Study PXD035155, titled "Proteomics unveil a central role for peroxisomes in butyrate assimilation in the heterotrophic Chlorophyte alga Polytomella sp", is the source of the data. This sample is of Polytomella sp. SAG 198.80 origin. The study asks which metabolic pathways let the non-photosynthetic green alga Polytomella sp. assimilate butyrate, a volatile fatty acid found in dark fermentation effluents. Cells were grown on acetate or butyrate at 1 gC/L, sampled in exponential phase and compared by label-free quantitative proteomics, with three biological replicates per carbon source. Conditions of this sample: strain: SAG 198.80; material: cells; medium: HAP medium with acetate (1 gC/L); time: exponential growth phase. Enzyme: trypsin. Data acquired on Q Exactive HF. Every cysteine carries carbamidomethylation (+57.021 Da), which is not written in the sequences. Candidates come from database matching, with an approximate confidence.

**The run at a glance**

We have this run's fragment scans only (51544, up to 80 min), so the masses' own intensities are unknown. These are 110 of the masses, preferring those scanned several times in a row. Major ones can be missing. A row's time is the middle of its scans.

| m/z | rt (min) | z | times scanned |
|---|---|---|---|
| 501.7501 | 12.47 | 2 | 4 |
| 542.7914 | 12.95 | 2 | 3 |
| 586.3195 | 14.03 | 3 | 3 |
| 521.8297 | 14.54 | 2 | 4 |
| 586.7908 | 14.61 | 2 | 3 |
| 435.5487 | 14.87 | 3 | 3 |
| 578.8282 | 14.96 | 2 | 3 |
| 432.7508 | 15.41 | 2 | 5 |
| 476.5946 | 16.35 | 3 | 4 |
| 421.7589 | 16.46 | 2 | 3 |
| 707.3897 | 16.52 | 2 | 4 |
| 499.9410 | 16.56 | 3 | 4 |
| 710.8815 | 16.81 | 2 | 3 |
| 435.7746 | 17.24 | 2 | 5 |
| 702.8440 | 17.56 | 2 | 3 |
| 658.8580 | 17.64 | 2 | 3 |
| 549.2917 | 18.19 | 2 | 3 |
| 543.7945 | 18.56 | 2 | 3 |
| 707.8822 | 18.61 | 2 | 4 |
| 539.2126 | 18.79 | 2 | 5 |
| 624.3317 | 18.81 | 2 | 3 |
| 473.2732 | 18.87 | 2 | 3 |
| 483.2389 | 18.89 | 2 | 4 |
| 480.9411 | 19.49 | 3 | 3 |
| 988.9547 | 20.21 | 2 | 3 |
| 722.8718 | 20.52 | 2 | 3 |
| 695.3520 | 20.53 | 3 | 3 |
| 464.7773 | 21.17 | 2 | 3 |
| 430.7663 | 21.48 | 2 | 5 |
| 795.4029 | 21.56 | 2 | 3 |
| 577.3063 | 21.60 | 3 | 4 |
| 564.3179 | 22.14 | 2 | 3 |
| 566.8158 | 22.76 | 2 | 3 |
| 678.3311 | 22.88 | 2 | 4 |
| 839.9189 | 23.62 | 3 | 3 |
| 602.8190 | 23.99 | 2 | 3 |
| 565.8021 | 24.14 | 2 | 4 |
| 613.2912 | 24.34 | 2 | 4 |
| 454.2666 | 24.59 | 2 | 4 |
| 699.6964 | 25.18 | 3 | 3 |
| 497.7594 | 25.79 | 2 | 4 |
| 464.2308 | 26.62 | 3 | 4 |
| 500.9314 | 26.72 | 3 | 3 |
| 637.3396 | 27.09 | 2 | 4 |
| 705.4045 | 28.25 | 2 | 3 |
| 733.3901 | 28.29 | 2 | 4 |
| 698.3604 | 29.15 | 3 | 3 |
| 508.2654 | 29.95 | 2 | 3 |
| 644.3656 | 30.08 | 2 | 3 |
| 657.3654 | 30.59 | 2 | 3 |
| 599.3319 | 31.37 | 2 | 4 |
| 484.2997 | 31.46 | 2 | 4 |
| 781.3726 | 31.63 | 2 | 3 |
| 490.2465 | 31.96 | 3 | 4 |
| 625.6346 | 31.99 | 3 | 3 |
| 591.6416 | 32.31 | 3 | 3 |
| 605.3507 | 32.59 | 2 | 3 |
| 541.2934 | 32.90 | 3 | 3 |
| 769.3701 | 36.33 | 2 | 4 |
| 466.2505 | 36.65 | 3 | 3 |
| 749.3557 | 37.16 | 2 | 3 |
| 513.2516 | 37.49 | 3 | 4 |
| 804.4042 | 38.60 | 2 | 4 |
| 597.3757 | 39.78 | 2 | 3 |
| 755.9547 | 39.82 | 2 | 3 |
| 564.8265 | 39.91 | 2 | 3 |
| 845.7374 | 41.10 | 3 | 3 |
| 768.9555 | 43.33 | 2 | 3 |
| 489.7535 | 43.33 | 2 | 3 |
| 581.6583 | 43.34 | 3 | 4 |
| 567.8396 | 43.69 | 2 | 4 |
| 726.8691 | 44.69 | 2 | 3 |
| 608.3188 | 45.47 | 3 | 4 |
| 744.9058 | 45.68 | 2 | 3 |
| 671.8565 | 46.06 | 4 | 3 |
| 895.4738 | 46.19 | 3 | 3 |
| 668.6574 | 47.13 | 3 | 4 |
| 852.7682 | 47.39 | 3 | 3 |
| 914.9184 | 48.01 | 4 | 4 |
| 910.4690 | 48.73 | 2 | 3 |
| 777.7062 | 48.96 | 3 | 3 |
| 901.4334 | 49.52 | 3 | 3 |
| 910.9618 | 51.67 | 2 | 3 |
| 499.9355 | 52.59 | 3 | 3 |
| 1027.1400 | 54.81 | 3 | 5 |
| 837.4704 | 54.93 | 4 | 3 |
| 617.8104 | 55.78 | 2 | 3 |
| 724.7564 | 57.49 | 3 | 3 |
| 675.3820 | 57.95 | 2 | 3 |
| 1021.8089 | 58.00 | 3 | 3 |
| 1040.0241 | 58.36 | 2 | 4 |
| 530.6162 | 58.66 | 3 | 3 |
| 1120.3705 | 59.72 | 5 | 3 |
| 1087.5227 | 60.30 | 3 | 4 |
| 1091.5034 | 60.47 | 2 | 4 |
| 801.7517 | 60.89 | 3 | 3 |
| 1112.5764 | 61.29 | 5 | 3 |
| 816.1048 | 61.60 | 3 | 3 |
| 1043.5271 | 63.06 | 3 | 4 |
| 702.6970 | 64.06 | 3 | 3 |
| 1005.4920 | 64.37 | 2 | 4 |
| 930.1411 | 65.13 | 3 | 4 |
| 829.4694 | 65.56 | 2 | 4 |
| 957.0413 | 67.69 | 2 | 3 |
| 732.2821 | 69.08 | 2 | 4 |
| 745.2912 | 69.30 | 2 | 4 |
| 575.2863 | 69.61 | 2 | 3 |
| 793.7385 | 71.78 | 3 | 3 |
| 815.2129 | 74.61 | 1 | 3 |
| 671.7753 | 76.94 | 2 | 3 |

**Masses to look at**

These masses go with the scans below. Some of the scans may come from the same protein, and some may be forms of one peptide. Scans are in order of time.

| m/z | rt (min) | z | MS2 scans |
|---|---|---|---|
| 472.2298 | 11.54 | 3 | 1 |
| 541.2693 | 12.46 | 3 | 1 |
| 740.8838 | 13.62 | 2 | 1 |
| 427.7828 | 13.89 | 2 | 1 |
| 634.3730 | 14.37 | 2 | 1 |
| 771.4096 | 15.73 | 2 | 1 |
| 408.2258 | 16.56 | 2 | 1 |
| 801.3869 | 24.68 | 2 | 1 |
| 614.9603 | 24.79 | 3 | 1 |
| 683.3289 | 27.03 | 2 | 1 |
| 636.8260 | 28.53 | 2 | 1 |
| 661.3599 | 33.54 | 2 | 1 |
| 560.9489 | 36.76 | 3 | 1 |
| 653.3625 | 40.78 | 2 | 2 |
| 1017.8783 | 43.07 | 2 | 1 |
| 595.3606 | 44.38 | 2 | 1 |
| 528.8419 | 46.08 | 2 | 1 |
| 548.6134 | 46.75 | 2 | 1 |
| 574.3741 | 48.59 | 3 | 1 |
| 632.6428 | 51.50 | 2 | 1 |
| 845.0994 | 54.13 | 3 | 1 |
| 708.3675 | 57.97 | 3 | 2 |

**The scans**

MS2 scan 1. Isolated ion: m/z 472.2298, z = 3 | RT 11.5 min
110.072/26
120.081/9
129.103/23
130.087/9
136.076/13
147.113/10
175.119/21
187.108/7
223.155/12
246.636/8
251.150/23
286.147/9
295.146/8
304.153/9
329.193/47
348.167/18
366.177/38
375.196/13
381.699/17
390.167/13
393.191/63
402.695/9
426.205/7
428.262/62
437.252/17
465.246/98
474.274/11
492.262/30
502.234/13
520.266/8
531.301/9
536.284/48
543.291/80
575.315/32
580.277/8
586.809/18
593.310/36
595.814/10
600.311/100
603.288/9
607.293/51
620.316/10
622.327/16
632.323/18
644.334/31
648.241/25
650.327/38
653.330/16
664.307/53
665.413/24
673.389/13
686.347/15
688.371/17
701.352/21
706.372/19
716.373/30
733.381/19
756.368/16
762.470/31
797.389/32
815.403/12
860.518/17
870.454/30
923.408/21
Assignments: y(1) +R (175.119), y(3) +AM[+15.9949] (393.191), y(4) +V (492.262), y(4)++ (246.636), y(5) +D (607.293), y(5)++ (304.153), y(6) +G (664.307), b(2) +HL (251.150), b(3) +D (366.177), b(4) +V (465.246), b(5) +A (536.284), b(6) +G (593.310), b(7) +G (650.327), y(3)-CH4SO (329.193), y(4)-CH4SO (428.262), y(5)-CH4SO (543.291), y(5)-H2O++ (295.146), y(6)-CH4SO (600.311), y(8)-H2O++ (402.695), y(9)-CH4SO (815.403), b(3)-H2O (348.167), b(7)-H2O (632.323), a(2) (223.155), a(4) (437.252), a(7) (622.327), imm H (110.072)
Shortlist:
1) HLDVAGGTGDVAM[+15.9949]R 0.99

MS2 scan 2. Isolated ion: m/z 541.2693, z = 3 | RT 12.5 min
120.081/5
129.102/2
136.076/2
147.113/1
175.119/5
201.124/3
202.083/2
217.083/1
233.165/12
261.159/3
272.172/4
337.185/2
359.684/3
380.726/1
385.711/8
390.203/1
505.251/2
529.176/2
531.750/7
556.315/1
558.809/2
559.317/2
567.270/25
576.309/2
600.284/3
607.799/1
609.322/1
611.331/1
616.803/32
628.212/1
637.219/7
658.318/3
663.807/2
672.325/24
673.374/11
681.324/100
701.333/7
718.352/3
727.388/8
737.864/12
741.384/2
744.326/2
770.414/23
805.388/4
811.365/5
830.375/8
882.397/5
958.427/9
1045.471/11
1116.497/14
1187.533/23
Assignments: y(1) +R (175.119), y(6) (718.352), y(6)++ (359.684), y(9)++ +SQE (531.750), y(10)++ +A (567.270), y(11)++ +V (616.803), y(12)++ +E (681.324), y(13)++ +I (737.864), b(2) +FI (261.159), b(3) +E (390.203), y(5)-NH3 (600.284), y(6)-NH3 (701.333), y(7)-NH3 (830.375), y(8)-NH3 (958.427), y(10)-NH3 (1116.497), y(11)-H2O++ (607.799), y(12)-H2O++ (672.325), b(12)-NH3++ (658.318), a(2) (233.165), imm F (120.081)
Shortlist:
1) FIEVASQETGRNDR 0.99

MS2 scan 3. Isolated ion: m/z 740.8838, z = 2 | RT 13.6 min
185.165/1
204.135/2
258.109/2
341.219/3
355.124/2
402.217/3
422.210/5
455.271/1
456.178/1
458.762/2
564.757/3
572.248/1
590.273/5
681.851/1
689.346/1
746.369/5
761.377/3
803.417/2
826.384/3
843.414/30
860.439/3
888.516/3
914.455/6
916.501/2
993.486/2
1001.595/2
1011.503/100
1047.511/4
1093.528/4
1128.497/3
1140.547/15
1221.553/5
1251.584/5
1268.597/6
Assignments: y(5) (590.273), y(6) +V (689.346), y(7) +G (746.369), y(8) +P (843.414), y(8)++ (422.210), y(9) +A (914.455), y(10) +P (1011.503), y(11) +E (1140.547), y(12) +Q (1268.597), b(3) +LVQ (341.219), y(8)-NH3 (826.384), y(10)-H2O (993.486), y(12)-NH3 (1251.584), a(2) (185.165), internal QE (258.109), internal PGVSAC (572.248)
Shortlist:
1) LVQEPAPGVSACPR 0.99

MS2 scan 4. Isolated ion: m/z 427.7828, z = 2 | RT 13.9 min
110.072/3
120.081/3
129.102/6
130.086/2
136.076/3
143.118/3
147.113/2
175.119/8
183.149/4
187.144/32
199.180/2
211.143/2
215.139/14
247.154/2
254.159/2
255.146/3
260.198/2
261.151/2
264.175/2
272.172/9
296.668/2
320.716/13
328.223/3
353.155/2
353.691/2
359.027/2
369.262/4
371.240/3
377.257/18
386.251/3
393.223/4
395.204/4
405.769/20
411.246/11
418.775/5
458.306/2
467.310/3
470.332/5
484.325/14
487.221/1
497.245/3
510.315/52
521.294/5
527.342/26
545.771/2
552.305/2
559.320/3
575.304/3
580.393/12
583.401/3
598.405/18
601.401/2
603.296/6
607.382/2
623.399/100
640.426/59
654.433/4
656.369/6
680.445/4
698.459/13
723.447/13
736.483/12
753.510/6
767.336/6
Assignments: y(1) +R (175.119), y(2) +P (272.172), y(5) +VRI (640.426), y(5)++ (320.716), y(6) +L (753.510), y(6)++ (377.257), b(2) +TL (215.139), b(6) (680.445), y(2)-H2O (254.159), y(2)-NH3 (255.146), y(5)-NH3 (623.399), y(6)-NH3 (736.483), a(2) (187.144), precursor-H2O++ (418.775), internal IP-CO (183.149), internal IP (211.143), internal LVR (369.262)
Shortlist:
1) TLVRIPR 0.80

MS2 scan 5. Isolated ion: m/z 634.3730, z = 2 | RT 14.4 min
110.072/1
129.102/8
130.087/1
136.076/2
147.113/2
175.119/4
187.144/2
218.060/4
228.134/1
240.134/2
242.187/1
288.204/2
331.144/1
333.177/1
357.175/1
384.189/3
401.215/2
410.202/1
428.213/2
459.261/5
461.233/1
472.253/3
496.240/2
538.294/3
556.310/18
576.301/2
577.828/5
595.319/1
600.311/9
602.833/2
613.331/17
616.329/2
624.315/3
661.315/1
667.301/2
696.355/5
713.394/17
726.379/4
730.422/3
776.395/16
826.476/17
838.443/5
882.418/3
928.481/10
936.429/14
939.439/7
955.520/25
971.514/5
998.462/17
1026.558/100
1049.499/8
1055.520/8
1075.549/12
Assignments: y(1) +R (175.119), y(3) +PE (401.215), y(4) +A (472.253), y(5) +Q (600.311), y(6) +I (713.394), y(7) +I (826.476), y(8) +E (955.520), y(9) +A (1026.558), y(10)++ +K (577.828), b(2) +LK (242.187), y(3)-NH3 (384.189)
Shortlist:
1) LKAEIIQAPER 0.99
Looks chimeric with: GCLCYGPPGTGK/2 at m/z 633.78, with y(1) (147.113), b(2) (218.060), b(3) (331.144), y(6) (556.310), y(7) (613.331), y(8) (776.395), y(9) (936.429)

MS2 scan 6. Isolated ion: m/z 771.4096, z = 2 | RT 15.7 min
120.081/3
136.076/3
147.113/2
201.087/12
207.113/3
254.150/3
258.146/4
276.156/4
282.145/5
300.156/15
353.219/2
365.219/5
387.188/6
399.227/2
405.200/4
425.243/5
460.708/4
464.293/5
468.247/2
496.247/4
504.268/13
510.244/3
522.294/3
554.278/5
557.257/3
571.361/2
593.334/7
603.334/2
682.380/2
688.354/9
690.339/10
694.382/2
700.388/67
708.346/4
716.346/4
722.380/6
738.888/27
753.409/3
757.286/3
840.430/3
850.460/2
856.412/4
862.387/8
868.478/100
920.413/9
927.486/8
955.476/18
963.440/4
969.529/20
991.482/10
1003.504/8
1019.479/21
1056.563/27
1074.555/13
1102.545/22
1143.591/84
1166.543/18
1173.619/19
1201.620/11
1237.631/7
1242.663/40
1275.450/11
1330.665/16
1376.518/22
Assignments: y(1) +K (147.113), y(2) +E (276.156), y(3) +E (405.200), y(4) +V (504.268), y(5) +V (603.334), y(6) +P (700.388), y(8) +PA (868.478), y(9) +T (969.529), y(10) +S (1056.563), y(11) +S (1143.591), y(12) +V (1242.663), b(2) +EA (201.087), b(3) +V (300.156), b(4) +V (399.227), y(2)-H2O (258.146), y(3)-H2O (387.188), y(6)-H2O (682.380), y(7)-H2O (753.409), y(8)-H2O (850.460), b(3)-H2O (282.145), b(5)-H2O (468.247), internal PAPV (365.219), internal PVVE (425.243), internal PAPVVE (593.334)
Shortlist:
1) EAVVSSTPAPVVEEK 0.99
Looks chimeric with: NARPNYM[+15.9949]GVFVEK/2 at m/z 770.88, with y(4) (522.294), b(6) (716.346), b(9) (1019.479), b(10) (1166.543)

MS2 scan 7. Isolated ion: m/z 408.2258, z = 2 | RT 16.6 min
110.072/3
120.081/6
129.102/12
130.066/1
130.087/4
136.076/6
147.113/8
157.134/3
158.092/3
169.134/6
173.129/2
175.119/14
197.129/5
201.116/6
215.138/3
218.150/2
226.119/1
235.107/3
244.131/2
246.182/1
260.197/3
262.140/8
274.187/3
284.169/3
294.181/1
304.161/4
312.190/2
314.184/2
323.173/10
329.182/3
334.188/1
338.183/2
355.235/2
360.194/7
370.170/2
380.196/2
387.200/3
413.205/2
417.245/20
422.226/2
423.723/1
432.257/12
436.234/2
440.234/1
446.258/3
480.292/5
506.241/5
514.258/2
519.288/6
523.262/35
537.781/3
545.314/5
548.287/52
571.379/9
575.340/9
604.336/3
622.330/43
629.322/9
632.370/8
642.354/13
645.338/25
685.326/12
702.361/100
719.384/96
Assignments: y(1) +R (175.119), y(2) +E (304.161), y(3) +L (417.245), y(4) +M (548.287), y(5) +P (645.338), y(5)++ (323.173), y(6) +G (702.361), y(1)-NH3 (158.092)
Shortlist:
1) IGPMLER 0.99

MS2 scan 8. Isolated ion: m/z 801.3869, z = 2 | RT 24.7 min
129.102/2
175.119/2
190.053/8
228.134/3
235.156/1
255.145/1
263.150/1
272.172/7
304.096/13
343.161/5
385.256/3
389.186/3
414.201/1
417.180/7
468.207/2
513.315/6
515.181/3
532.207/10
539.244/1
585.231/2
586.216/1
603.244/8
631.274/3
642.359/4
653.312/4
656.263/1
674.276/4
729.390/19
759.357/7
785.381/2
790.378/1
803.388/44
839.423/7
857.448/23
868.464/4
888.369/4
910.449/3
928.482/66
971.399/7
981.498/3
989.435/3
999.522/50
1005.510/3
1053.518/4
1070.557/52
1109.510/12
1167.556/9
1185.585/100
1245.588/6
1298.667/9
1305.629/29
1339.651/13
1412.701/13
Assignments: y(1) +R (175.119), y(2) +P (272.172), y(3) +L (385.256), y(4) +Q (513.315), y(5) +E (642.359), y(6) +S (729.390), y(7) +Q (857.448), y(8) +A (928.482), y(9) +A (999.522), y(10) +A (1070.557), y(11) +D (1185.585), y(12) +L (1298.667), y(13) +N (1412.701), b(1) +[+42.0106]-M[+15.9949] (190.053), b(2) +N (304.096), b(3) +L (417.180), b(4) +D (532.207), b(5) +A (603.244), b(6) +A (674.276), y(2)-NH3 (255.145), b(4)-CH4SO (468.207), b(4)-NH3 (515.181), b(5)-CH4SO (539.244), b(5)-H2O (585.231), b(5)-NH3 (586.216), a(3) (389.186), internal NL (228.134), internal NLD (343.161), internal NLDA (414.201)
Shortlist:
1) [+42.0106]-M[+15.9949]NLDAAAQSEQLPR 0.99

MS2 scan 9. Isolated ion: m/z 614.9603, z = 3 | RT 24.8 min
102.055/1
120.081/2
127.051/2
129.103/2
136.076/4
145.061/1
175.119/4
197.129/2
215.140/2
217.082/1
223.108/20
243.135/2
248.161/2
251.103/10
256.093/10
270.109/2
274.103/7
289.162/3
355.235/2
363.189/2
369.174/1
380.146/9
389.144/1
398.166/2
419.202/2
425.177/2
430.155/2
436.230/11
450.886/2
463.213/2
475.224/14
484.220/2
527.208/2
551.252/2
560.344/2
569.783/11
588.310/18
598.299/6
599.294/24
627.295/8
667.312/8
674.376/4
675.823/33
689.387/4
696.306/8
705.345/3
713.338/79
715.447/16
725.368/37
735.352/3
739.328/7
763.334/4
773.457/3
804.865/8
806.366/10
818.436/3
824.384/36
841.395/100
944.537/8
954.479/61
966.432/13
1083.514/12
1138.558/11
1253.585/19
Assignments: -
Shortlist: no peptide assigned

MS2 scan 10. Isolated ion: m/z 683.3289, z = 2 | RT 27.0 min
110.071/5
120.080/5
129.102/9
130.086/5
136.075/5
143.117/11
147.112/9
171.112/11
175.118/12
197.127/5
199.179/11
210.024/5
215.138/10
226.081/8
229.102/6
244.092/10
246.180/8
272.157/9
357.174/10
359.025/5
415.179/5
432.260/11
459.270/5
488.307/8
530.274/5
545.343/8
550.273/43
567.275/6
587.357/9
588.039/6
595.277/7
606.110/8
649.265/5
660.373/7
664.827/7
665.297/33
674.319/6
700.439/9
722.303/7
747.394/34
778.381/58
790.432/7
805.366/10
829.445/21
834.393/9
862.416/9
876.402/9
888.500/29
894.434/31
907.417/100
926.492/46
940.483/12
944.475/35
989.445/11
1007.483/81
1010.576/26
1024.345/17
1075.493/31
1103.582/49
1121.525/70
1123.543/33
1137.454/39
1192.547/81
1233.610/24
Assignments: y(1) +K (147.112), y(2) +V (246.180), y(3) +W (432.260), y(4) +L (545.343), y(5) +D (660.373), y(6) +S (747.394), y(7) +M[+15.9949] (894.434), b(2) +EN (244.092), b(3) +L (357.174), y(1)-H2O (129.102), y(1)-NH3 (130.086), y(8)-CH4SO (944.475), b(2)-H2O (226.081), precursor-NH3++ (674.319)
Shortlist:
1) ENLNM[+15.9949]SDLWVK isolated at M+1 0.90

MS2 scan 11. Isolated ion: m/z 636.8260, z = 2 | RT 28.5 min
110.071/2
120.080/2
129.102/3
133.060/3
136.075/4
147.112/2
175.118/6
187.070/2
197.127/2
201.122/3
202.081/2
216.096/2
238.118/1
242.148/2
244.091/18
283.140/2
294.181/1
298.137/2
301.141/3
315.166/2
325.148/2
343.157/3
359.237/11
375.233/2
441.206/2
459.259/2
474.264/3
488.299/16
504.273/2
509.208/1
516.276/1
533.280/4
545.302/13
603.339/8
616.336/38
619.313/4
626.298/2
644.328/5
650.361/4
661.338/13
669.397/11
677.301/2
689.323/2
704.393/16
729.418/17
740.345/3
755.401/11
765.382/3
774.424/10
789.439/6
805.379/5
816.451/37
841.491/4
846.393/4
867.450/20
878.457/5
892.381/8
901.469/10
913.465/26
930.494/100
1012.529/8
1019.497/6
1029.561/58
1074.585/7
Assignments: y(1) +R (175.118), y(3) +LA (359.237), y(4) +D (474.264), y(5) +A (545.302), y(6) +A (616.336), y(7) +L (729.418), y(8) +S (816.451), y(9) +N (930.494), y(10) +V (1029.561), b(2) +DQ (244.091), b(3) +V (343.157), y(9)-NH3 (913.465), y(10)-NH3 (1012.529), b(3)-H2O (325.148), a(2) (216.096), a(3) (315.166), internal AD (187.070), internal SL (201.122), internal NS (202.081)
Shortlist:
1) DQVNSLAADLAR 0.99

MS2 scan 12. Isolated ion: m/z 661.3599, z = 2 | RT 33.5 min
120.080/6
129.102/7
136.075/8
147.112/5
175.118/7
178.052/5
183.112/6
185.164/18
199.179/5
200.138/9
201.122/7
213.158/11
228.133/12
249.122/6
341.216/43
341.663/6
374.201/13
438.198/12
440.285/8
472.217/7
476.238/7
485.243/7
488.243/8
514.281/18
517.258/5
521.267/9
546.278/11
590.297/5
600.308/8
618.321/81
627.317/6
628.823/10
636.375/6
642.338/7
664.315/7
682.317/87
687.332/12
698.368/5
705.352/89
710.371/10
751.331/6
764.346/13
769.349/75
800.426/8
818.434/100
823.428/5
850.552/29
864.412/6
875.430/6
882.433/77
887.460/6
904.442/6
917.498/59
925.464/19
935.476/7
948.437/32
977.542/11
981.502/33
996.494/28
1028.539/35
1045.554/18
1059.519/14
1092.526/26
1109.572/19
Assignments: y(1) +K (147.112), y(4) +SGM[+15.9949] (438.198), y(6) +PF (682.317), y(6)++ (341.663), y(7) +S (769.349), y(8) +L (882.433), y(9) +V (981.502), b(2) +LV (213.158), b(3) +Q (341.216), b(4) +V (440.285), y(1)-H2O (129.102), y(4)-CH4SO (374.201), y(5)-CH4SO (521.267), y(6)-CH4SO (618.321), y(6)-H2O (664.315), y(7)-CH4SO (705.352), y(8)-CH4SO (818.434), y(9)-CH4SO (917.498), y(10)-CH4SO (1045.554), y(10)-NH3 (1092.526), y(10)-H2O++ (546.278), a(2) (185.164), imm F (120.080)
Shortlist:
1) LVQVLSPFSGM[+15.9949]K 0.99

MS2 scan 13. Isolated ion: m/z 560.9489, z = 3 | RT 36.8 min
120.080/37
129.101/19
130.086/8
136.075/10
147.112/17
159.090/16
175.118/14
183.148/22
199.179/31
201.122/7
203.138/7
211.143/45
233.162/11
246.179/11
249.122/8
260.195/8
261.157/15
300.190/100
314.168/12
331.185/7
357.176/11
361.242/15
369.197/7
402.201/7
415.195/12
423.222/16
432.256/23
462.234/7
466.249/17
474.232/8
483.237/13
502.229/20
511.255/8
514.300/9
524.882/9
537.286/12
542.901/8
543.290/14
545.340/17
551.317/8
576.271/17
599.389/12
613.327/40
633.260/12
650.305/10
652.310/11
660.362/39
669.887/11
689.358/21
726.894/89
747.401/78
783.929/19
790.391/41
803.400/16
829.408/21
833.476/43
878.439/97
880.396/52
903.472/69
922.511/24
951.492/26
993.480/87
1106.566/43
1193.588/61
Assignments: y(1) +K (147.112), y(2) +V (246.179), y(3) +W (432.256), y(4) +L (545.340), y(5) +D (660.362), y(6) +S (747.401), y(7) +M (878.439), b(4) (462.234), b(5) +N (576.271), b(6) +L (689.358), b(7) +N (803.400), b(7)++ (402.201), y(1)-H2O (129.101), y(1)-NH3 (130.086), b(9)-H2O++ (502.229), internal ENL (357.176), internal DLW (415.195), imm F (120.080), imm W (159.090)
Shortlist:
1) FGKENLNMSDLWVK 0.99

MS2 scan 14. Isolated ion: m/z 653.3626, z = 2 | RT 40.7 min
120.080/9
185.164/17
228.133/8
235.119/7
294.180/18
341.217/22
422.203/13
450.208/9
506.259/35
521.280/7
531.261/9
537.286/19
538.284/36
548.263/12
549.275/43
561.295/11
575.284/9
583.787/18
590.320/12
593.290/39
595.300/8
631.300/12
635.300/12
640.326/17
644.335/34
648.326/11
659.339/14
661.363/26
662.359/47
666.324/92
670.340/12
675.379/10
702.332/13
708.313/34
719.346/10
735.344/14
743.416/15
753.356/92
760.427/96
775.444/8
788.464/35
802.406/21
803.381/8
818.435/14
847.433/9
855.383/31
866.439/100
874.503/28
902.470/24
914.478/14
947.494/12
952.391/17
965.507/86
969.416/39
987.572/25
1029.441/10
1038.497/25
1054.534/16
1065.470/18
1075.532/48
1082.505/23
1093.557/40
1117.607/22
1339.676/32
Relative to scan 12, the neutral mass is about 15.99 Da lighter. Recurring here: scan 12's b(3). Moved by the same mass: scan 12's y(4) to 422.203, y(6) to 666.324, y(7) to 753.356, y(8) to 866.439, y(9) to 965.507.
Assignments: y(4) (422.203), y(6) +PF (666.324), y(7) +S (753.356), y(8) +L (866.439), y(9) +V (965.507), y(10) +Q (1093.557), b(3) +LVQ (341.217), y(7)-H2O (735.344), y(9)-H2O (947.494), y(10)-H2O++ (538.284), a(2) (185.164), imm F (120.080)
Shortlist:
1) LVQVLSPFSGMK 0.99

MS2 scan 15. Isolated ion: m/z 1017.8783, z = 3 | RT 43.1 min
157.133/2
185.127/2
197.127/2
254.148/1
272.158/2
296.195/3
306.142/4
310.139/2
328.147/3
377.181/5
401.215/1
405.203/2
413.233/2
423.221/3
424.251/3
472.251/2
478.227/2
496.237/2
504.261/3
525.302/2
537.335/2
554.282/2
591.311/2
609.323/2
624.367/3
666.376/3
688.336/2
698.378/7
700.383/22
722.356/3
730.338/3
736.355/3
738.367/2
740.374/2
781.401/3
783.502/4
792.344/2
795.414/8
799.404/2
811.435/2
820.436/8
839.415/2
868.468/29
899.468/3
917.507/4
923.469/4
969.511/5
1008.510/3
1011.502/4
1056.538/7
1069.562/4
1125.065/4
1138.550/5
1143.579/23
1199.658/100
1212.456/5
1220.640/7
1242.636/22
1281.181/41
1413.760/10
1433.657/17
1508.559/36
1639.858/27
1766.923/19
Assignments: y(4) (504.261), y(6) +PV (700.383), y(8) +PA (868.468), y(9) +T (969.511), y(10) +S (1056.538), y(11) +S (1143.579), y(12) +V (1242.636), y(17) (1766.923), y(20)++ +LEE (1069.562), y(24)++ (1281.181), b(2) +AI (185.127), b(3) +S (272.158), y(14)-NH3++ (698.378), y(21)-NH3++ (1125.065), b(3)-H2O (254.148), b(4)-H2O (401.215), b(5)-H2O (472.251), b(15)-NH3++ (811.435), a(2) (157.133), internal PVV (296.195), internal SFA (306.142), internal PVVQ (424.251), internal PKEAV (525.302), internal PVVQL (537.335), internal PKEAVV (624.367), internal PVVQLE (666.376)
Shortlist:
1) AISFAPVVQLEEPKEAVVSSTPAPVVEEK isolated at M+1 0.90

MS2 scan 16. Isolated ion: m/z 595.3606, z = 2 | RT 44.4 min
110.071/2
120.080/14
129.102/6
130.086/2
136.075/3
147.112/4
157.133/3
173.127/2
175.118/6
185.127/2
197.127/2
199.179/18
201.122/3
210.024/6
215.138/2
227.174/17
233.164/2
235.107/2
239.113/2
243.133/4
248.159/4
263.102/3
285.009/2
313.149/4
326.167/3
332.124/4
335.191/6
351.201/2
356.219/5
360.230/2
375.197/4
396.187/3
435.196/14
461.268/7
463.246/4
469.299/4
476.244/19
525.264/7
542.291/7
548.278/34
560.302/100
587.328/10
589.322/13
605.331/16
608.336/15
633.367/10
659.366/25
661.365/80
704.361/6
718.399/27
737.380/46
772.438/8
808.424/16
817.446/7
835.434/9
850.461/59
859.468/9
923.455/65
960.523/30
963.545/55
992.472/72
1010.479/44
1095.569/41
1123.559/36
Assignments: y(1) +K (147.112), y(4) +SQV (461.268), y(5) +F (608.336), y(6) +E (737.380), y(7) +L (850.461), y(8) +I (963.545), b(2) +IL (227.174), y(1)-H2O (129.102), y(1)-NH3 (130.086), a(2) (199.179), internal LILE (469.299), imm F (120.080)
Shortlist:
1) ILILEFSQVK 0.99

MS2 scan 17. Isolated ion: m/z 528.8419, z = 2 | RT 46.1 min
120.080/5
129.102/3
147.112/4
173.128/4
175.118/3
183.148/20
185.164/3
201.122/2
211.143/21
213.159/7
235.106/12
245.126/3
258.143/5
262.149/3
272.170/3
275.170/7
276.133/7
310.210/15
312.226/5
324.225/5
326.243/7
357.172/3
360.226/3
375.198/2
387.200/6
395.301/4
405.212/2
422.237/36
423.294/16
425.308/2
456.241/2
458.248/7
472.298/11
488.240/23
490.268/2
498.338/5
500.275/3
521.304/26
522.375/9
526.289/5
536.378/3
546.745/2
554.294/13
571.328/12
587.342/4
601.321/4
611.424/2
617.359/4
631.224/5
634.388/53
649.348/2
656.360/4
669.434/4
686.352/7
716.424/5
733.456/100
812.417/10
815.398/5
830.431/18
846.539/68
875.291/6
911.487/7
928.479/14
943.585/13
Assignments: -
Shortlist: no reliable match

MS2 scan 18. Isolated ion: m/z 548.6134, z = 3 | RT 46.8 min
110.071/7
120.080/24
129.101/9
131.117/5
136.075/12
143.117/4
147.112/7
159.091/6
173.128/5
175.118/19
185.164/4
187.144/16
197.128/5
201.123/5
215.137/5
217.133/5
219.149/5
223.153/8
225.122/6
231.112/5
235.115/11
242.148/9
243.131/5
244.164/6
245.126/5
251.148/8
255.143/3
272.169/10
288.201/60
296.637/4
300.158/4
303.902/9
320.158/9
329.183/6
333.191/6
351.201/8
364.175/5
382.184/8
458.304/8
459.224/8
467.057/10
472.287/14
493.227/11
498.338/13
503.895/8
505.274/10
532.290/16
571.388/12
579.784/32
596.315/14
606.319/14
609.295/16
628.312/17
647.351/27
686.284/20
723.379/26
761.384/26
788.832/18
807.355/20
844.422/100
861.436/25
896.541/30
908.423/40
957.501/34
Assignments: y(1) +R (175.118), y(2) +L (288.201), y(5) +PFD (647.351), y(6) +N (761.384), y(7) +M[+15.9949] (908.423), y(9)++ +HI (579.784), y(10)++ +P (628.312), b(2) +LQ (242.148), y(4)-H2O (532.290), y(7)-CH4SO (844.422), y(10)-CH4SO++ (596.315), b(2)-NH3 (225.122), internal FPH (382.184), imm H (110.071), imm F (120.080)
Shortlist:
1) LQFPHIM[+15.9949]NPFDLR 0.99

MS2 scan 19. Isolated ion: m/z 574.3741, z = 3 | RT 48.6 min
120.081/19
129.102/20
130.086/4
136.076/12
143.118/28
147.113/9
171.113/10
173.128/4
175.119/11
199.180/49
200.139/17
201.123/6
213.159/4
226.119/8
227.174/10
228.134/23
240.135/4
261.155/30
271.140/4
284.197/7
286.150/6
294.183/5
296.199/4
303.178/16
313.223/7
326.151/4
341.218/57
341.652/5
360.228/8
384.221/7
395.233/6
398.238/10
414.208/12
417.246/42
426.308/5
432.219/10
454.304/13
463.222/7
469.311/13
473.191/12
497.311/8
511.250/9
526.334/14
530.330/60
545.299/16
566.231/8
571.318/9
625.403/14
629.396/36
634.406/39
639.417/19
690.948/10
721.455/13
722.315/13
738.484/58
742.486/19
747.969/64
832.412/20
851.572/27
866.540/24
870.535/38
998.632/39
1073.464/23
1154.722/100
Assignments: y(1) +K (147.113), y(2) +N (261.155), y(3) +V (360.228), y(4) +G (417.246), y(6) +LV (629.396), y(7) +L (742.486), y(8) +Q (870.535), y(9) +K (998.632), y(11) +GV (1154.722), y(12)++ +L (634.406), y(13)++ +L (690.948), y(14)++ +N (747.969), b(2) +LL (227.174), b(3) +N (341.218), b(4) +L (454.304), b(8) (851.572), y(1)-H2O (129.102), y(1)-NH3 (130.086), a(2) (199.180), a(3) (313.223), a(4) (426.308), internal LG-CO (143.118), internal LG (171.113), internal LN-CO (200.139), internal LV (213.159), internal LN (228.134), internal GVN (271.140), internal LLG (284.197), internal NLLG (398.238), internal VKQL (469.311)
Shortlist:
1) LLNLLGVKQLLVGVNK 0.95

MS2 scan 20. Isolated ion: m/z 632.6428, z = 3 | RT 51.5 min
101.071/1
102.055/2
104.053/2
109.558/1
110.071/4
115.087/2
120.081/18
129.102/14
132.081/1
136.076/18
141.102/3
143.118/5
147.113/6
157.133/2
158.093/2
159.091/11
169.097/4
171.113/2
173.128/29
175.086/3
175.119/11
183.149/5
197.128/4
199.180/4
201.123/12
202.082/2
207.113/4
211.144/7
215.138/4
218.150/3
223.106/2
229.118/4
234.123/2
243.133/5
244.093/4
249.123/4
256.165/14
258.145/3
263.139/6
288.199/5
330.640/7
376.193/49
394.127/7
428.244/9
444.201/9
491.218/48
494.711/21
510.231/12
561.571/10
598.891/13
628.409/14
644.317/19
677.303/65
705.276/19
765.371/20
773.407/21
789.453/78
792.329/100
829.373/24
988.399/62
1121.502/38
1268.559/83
Assignments: y(1) +R (175.119), y(4) +GSG (376.193), y(5) +D (491.218), y(6) +W (677.303), y(7) +D (792.329), y(10) +DTL (1121.502), y(11) +F (1268.559), b(2) +SI (201.123), b(5)++ +ADK (258.145), y(1)-NH3 (158.093), y(6)-NH3++ (330.640), y(8)-H2O++ (444.201), a(2) (173.128), internal TL-H2O (197.128), internal GSG (202.082), internal TL (215.138), internal LD (229.118), imm F (120.081), imm W (159.091)
Shortlist:
1) SIADKLFDTLDWDGSGR 0.99

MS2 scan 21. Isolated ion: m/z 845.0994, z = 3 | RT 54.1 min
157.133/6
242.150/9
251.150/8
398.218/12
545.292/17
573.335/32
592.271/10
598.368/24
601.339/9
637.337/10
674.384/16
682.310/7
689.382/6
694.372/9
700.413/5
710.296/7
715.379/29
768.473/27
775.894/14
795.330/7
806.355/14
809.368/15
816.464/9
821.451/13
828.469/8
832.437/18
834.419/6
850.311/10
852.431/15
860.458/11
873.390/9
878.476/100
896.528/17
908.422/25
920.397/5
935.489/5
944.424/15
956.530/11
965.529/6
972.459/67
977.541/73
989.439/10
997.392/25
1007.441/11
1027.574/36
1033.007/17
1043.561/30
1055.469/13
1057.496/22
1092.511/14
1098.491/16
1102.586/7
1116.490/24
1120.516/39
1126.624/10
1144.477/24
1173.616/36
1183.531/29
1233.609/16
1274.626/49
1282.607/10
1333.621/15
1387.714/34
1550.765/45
Assignments: y(7) (689.382), y(8) +Y (852.431), y(9) +I (965.529), y(10) +H (1102.586), y(12) +GD (1274.626), y(13) +I (1387.714), y(13)++ (694.372), y(14) +Y (1550.765), y(14)++ (775.894), y(15)++ +L (832.437), b(3) +ALG (242.150), b(20)-H2O++ (1057.496), a(2) (157.133)
Shortlist:
1) ALGVEGDDILYIGDHIYTDAALAK 0.90
Looks chimeric with: ILPADSEHSAIFQVMQGLPVGGLR/3 at m/z 845.79, with y(6) (598.368), y(8) (768.473), y(9) (896.528), y(10) (1027.574)

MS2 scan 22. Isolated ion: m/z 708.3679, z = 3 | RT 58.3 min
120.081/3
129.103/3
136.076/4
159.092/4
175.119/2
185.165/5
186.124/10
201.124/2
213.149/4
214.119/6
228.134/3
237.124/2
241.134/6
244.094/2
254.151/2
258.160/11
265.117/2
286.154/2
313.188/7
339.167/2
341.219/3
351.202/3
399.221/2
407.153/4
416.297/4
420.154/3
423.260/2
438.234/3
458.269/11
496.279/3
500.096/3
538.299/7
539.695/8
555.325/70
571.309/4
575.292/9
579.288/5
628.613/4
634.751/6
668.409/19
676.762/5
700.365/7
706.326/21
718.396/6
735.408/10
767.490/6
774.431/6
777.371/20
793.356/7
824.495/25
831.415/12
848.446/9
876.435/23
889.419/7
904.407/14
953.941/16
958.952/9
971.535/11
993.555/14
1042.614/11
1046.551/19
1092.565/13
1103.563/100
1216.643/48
Assignments: y(3) +GFK (351.202), y(4) +S (438.234), y(5) +H (575.292), y(6) +M (706.326), y(7) +A (777.371), y(8) +V (876.435), y(10) +GI (1046.551), y(11) +G (1103.563), y(12) +L (1216.643), b(2) +WV (286.154), b(6) (793.356), y(1)-H2O (129.103), b(7)-NH3 (889.419), a(2) (258.160), internal VT (201.124), internal NL (228.134), internal TY-CO (237.124), internal EN (244.094), internal TY (265.117), internal NLL (341.219), internal YEN (407.153), imm F (120.081), imm Y (136.076), imm W (159.092)
Shortlist:
1) WVTYENLLGGIVAMHSGFK isolated at M+1 0.98

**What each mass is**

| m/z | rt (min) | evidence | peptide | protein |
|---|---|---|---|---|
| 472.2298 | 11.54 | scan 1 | HLDVAGGTGDVAM[+15.9949]R | COQ5 |
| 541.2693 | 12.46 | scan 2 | FIEVASQETGRNDR | Uncharacterized protein (A0A7S0UQL8) |
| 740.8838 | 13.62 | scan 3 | LVQEPAPGVSACPR | UBC core domain-containing protein (A0A7S0YA40) |
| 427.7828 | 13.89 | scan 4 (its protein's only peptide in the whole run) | TLVRIPR (uncertain) | Uncharacterized protein (A0A7S0VNX4), if the peptide is right (rests on one peptide) |
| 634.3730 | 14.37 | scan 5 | LKAEIIQAPER | 5'-nucleotidase (A0A7S0YRY2) |
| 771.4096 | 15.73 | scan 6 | EAVVSSTPAPVVEEK | Uncharacterized protein (A0A7S0UQL8) |
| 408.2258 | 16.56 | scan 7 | IGPMLER | 5'-nucleotidase (A0A7S0YRY2) |
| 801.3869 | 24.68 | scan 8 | [+42.0106]-M[+15.9949]NLDAAAQSEQLPR | UBC core domain-containing protein (A0A7S0YA40) |
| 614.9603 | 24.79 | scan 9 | no label | - |
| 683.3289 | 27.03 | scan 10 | ENLNM[+15.9949]SDLWVK isolated at M+1 | Tryptophan synthase beta chain-like PALP domain-containing protein (A0A7S0UTX5) |
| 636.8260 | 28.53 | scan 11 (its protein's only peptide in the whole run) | DQVNSLAADLAR | Uncharacterized protein (A0A7S0UP36) (rests on one peptide) |
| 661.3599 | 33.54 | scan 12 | LVQVLSPFSGM[+15.9949]K | COQ5 |
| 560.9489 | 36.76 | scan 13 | FGKENLNMSDLWVK | Tryptophan synthase beta chain-like PALP domain-containing protein (A0A7S0UTX5) |
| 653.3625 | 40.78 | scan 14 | LVQVLSPFSGMK | COQ5 |
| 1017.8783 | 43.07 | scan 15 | AISFAPVVQLEEPKEAVVSSTPAPVVEEK isolated at M+1 | Uncharacterized protein (A0A7S0UQL8) |
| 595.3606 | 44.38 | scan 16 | ILILEFSQVK | COQ5 |
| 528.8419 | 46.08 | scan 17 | no label | - |
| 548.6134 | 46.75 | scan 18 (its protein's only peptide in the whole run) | LQFPHIM[+15.9949]NPFDLR | Uncharacterized protein (A0A7S0UKR1) (rests on one peptide) |
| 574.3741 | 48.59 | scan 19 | LLNLLGVKQLLVGVNK | Translation elongation factor EFTu-like domain-containing protein (A0A7S0UP08) |
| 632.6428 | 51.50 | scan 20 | SIADKLFDTLDWDGSGR | EF-hand domain-containing protein (A0A7S0URI0) |
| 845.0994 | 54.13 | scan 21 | ALGVEGDDILYIGDHIYTDAALAK | 5'-nucleotidase (A0A7S0YRY2) |
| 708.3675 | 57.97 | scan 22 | WVTYENLLGGIVAMHSGFK isolated at M+1 | COQ5 |

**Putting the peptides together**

- Scans 1, 12, 14, 16 and 22: 4 peptides of 2-methoxy-6-polyprenyl-1,4-benzoquinol methylase, mitochondrial (COQ5, A0A7S0VRP3, Polytomella parva). These scans cover residues 59-84, 188-197 and 254-272 of its 275 residues.
- Scans 2, 6 and 15: 3 peptides of Uncharacterized protein (PPAR00522_LOCUS2988, A0A7S0UQL8, Polytomella parva). These scans cover residues 118-131 and 150-178 of its 256 residues.
- Scans 3 and 8: 2 peptides of UBC core domain-containing protein (PPAR00522_LOCUS1536, A0A7S0YA40, Polytomella parva). These scans cover residues 1-14 and 23-36 of its 158 residues.
- Scans 5, 7 and 21: 3 peptides of 5'-nucleotidase (PPAR00522_LOCUS22705, A0A7S0YRY2, Polytomella parva). These scans cover residues 361-371, 478-501 and 603-609 of its 714 residues.
- Scans 10 and 13: 2 peptides of Tryptophan synthase beta chain-like PALP domain-containing protein (PPAR00522_LOCUS4656, A0A7S0UTX5, Polytomella parva). These scans cover residues 153-166 of its 273 residues.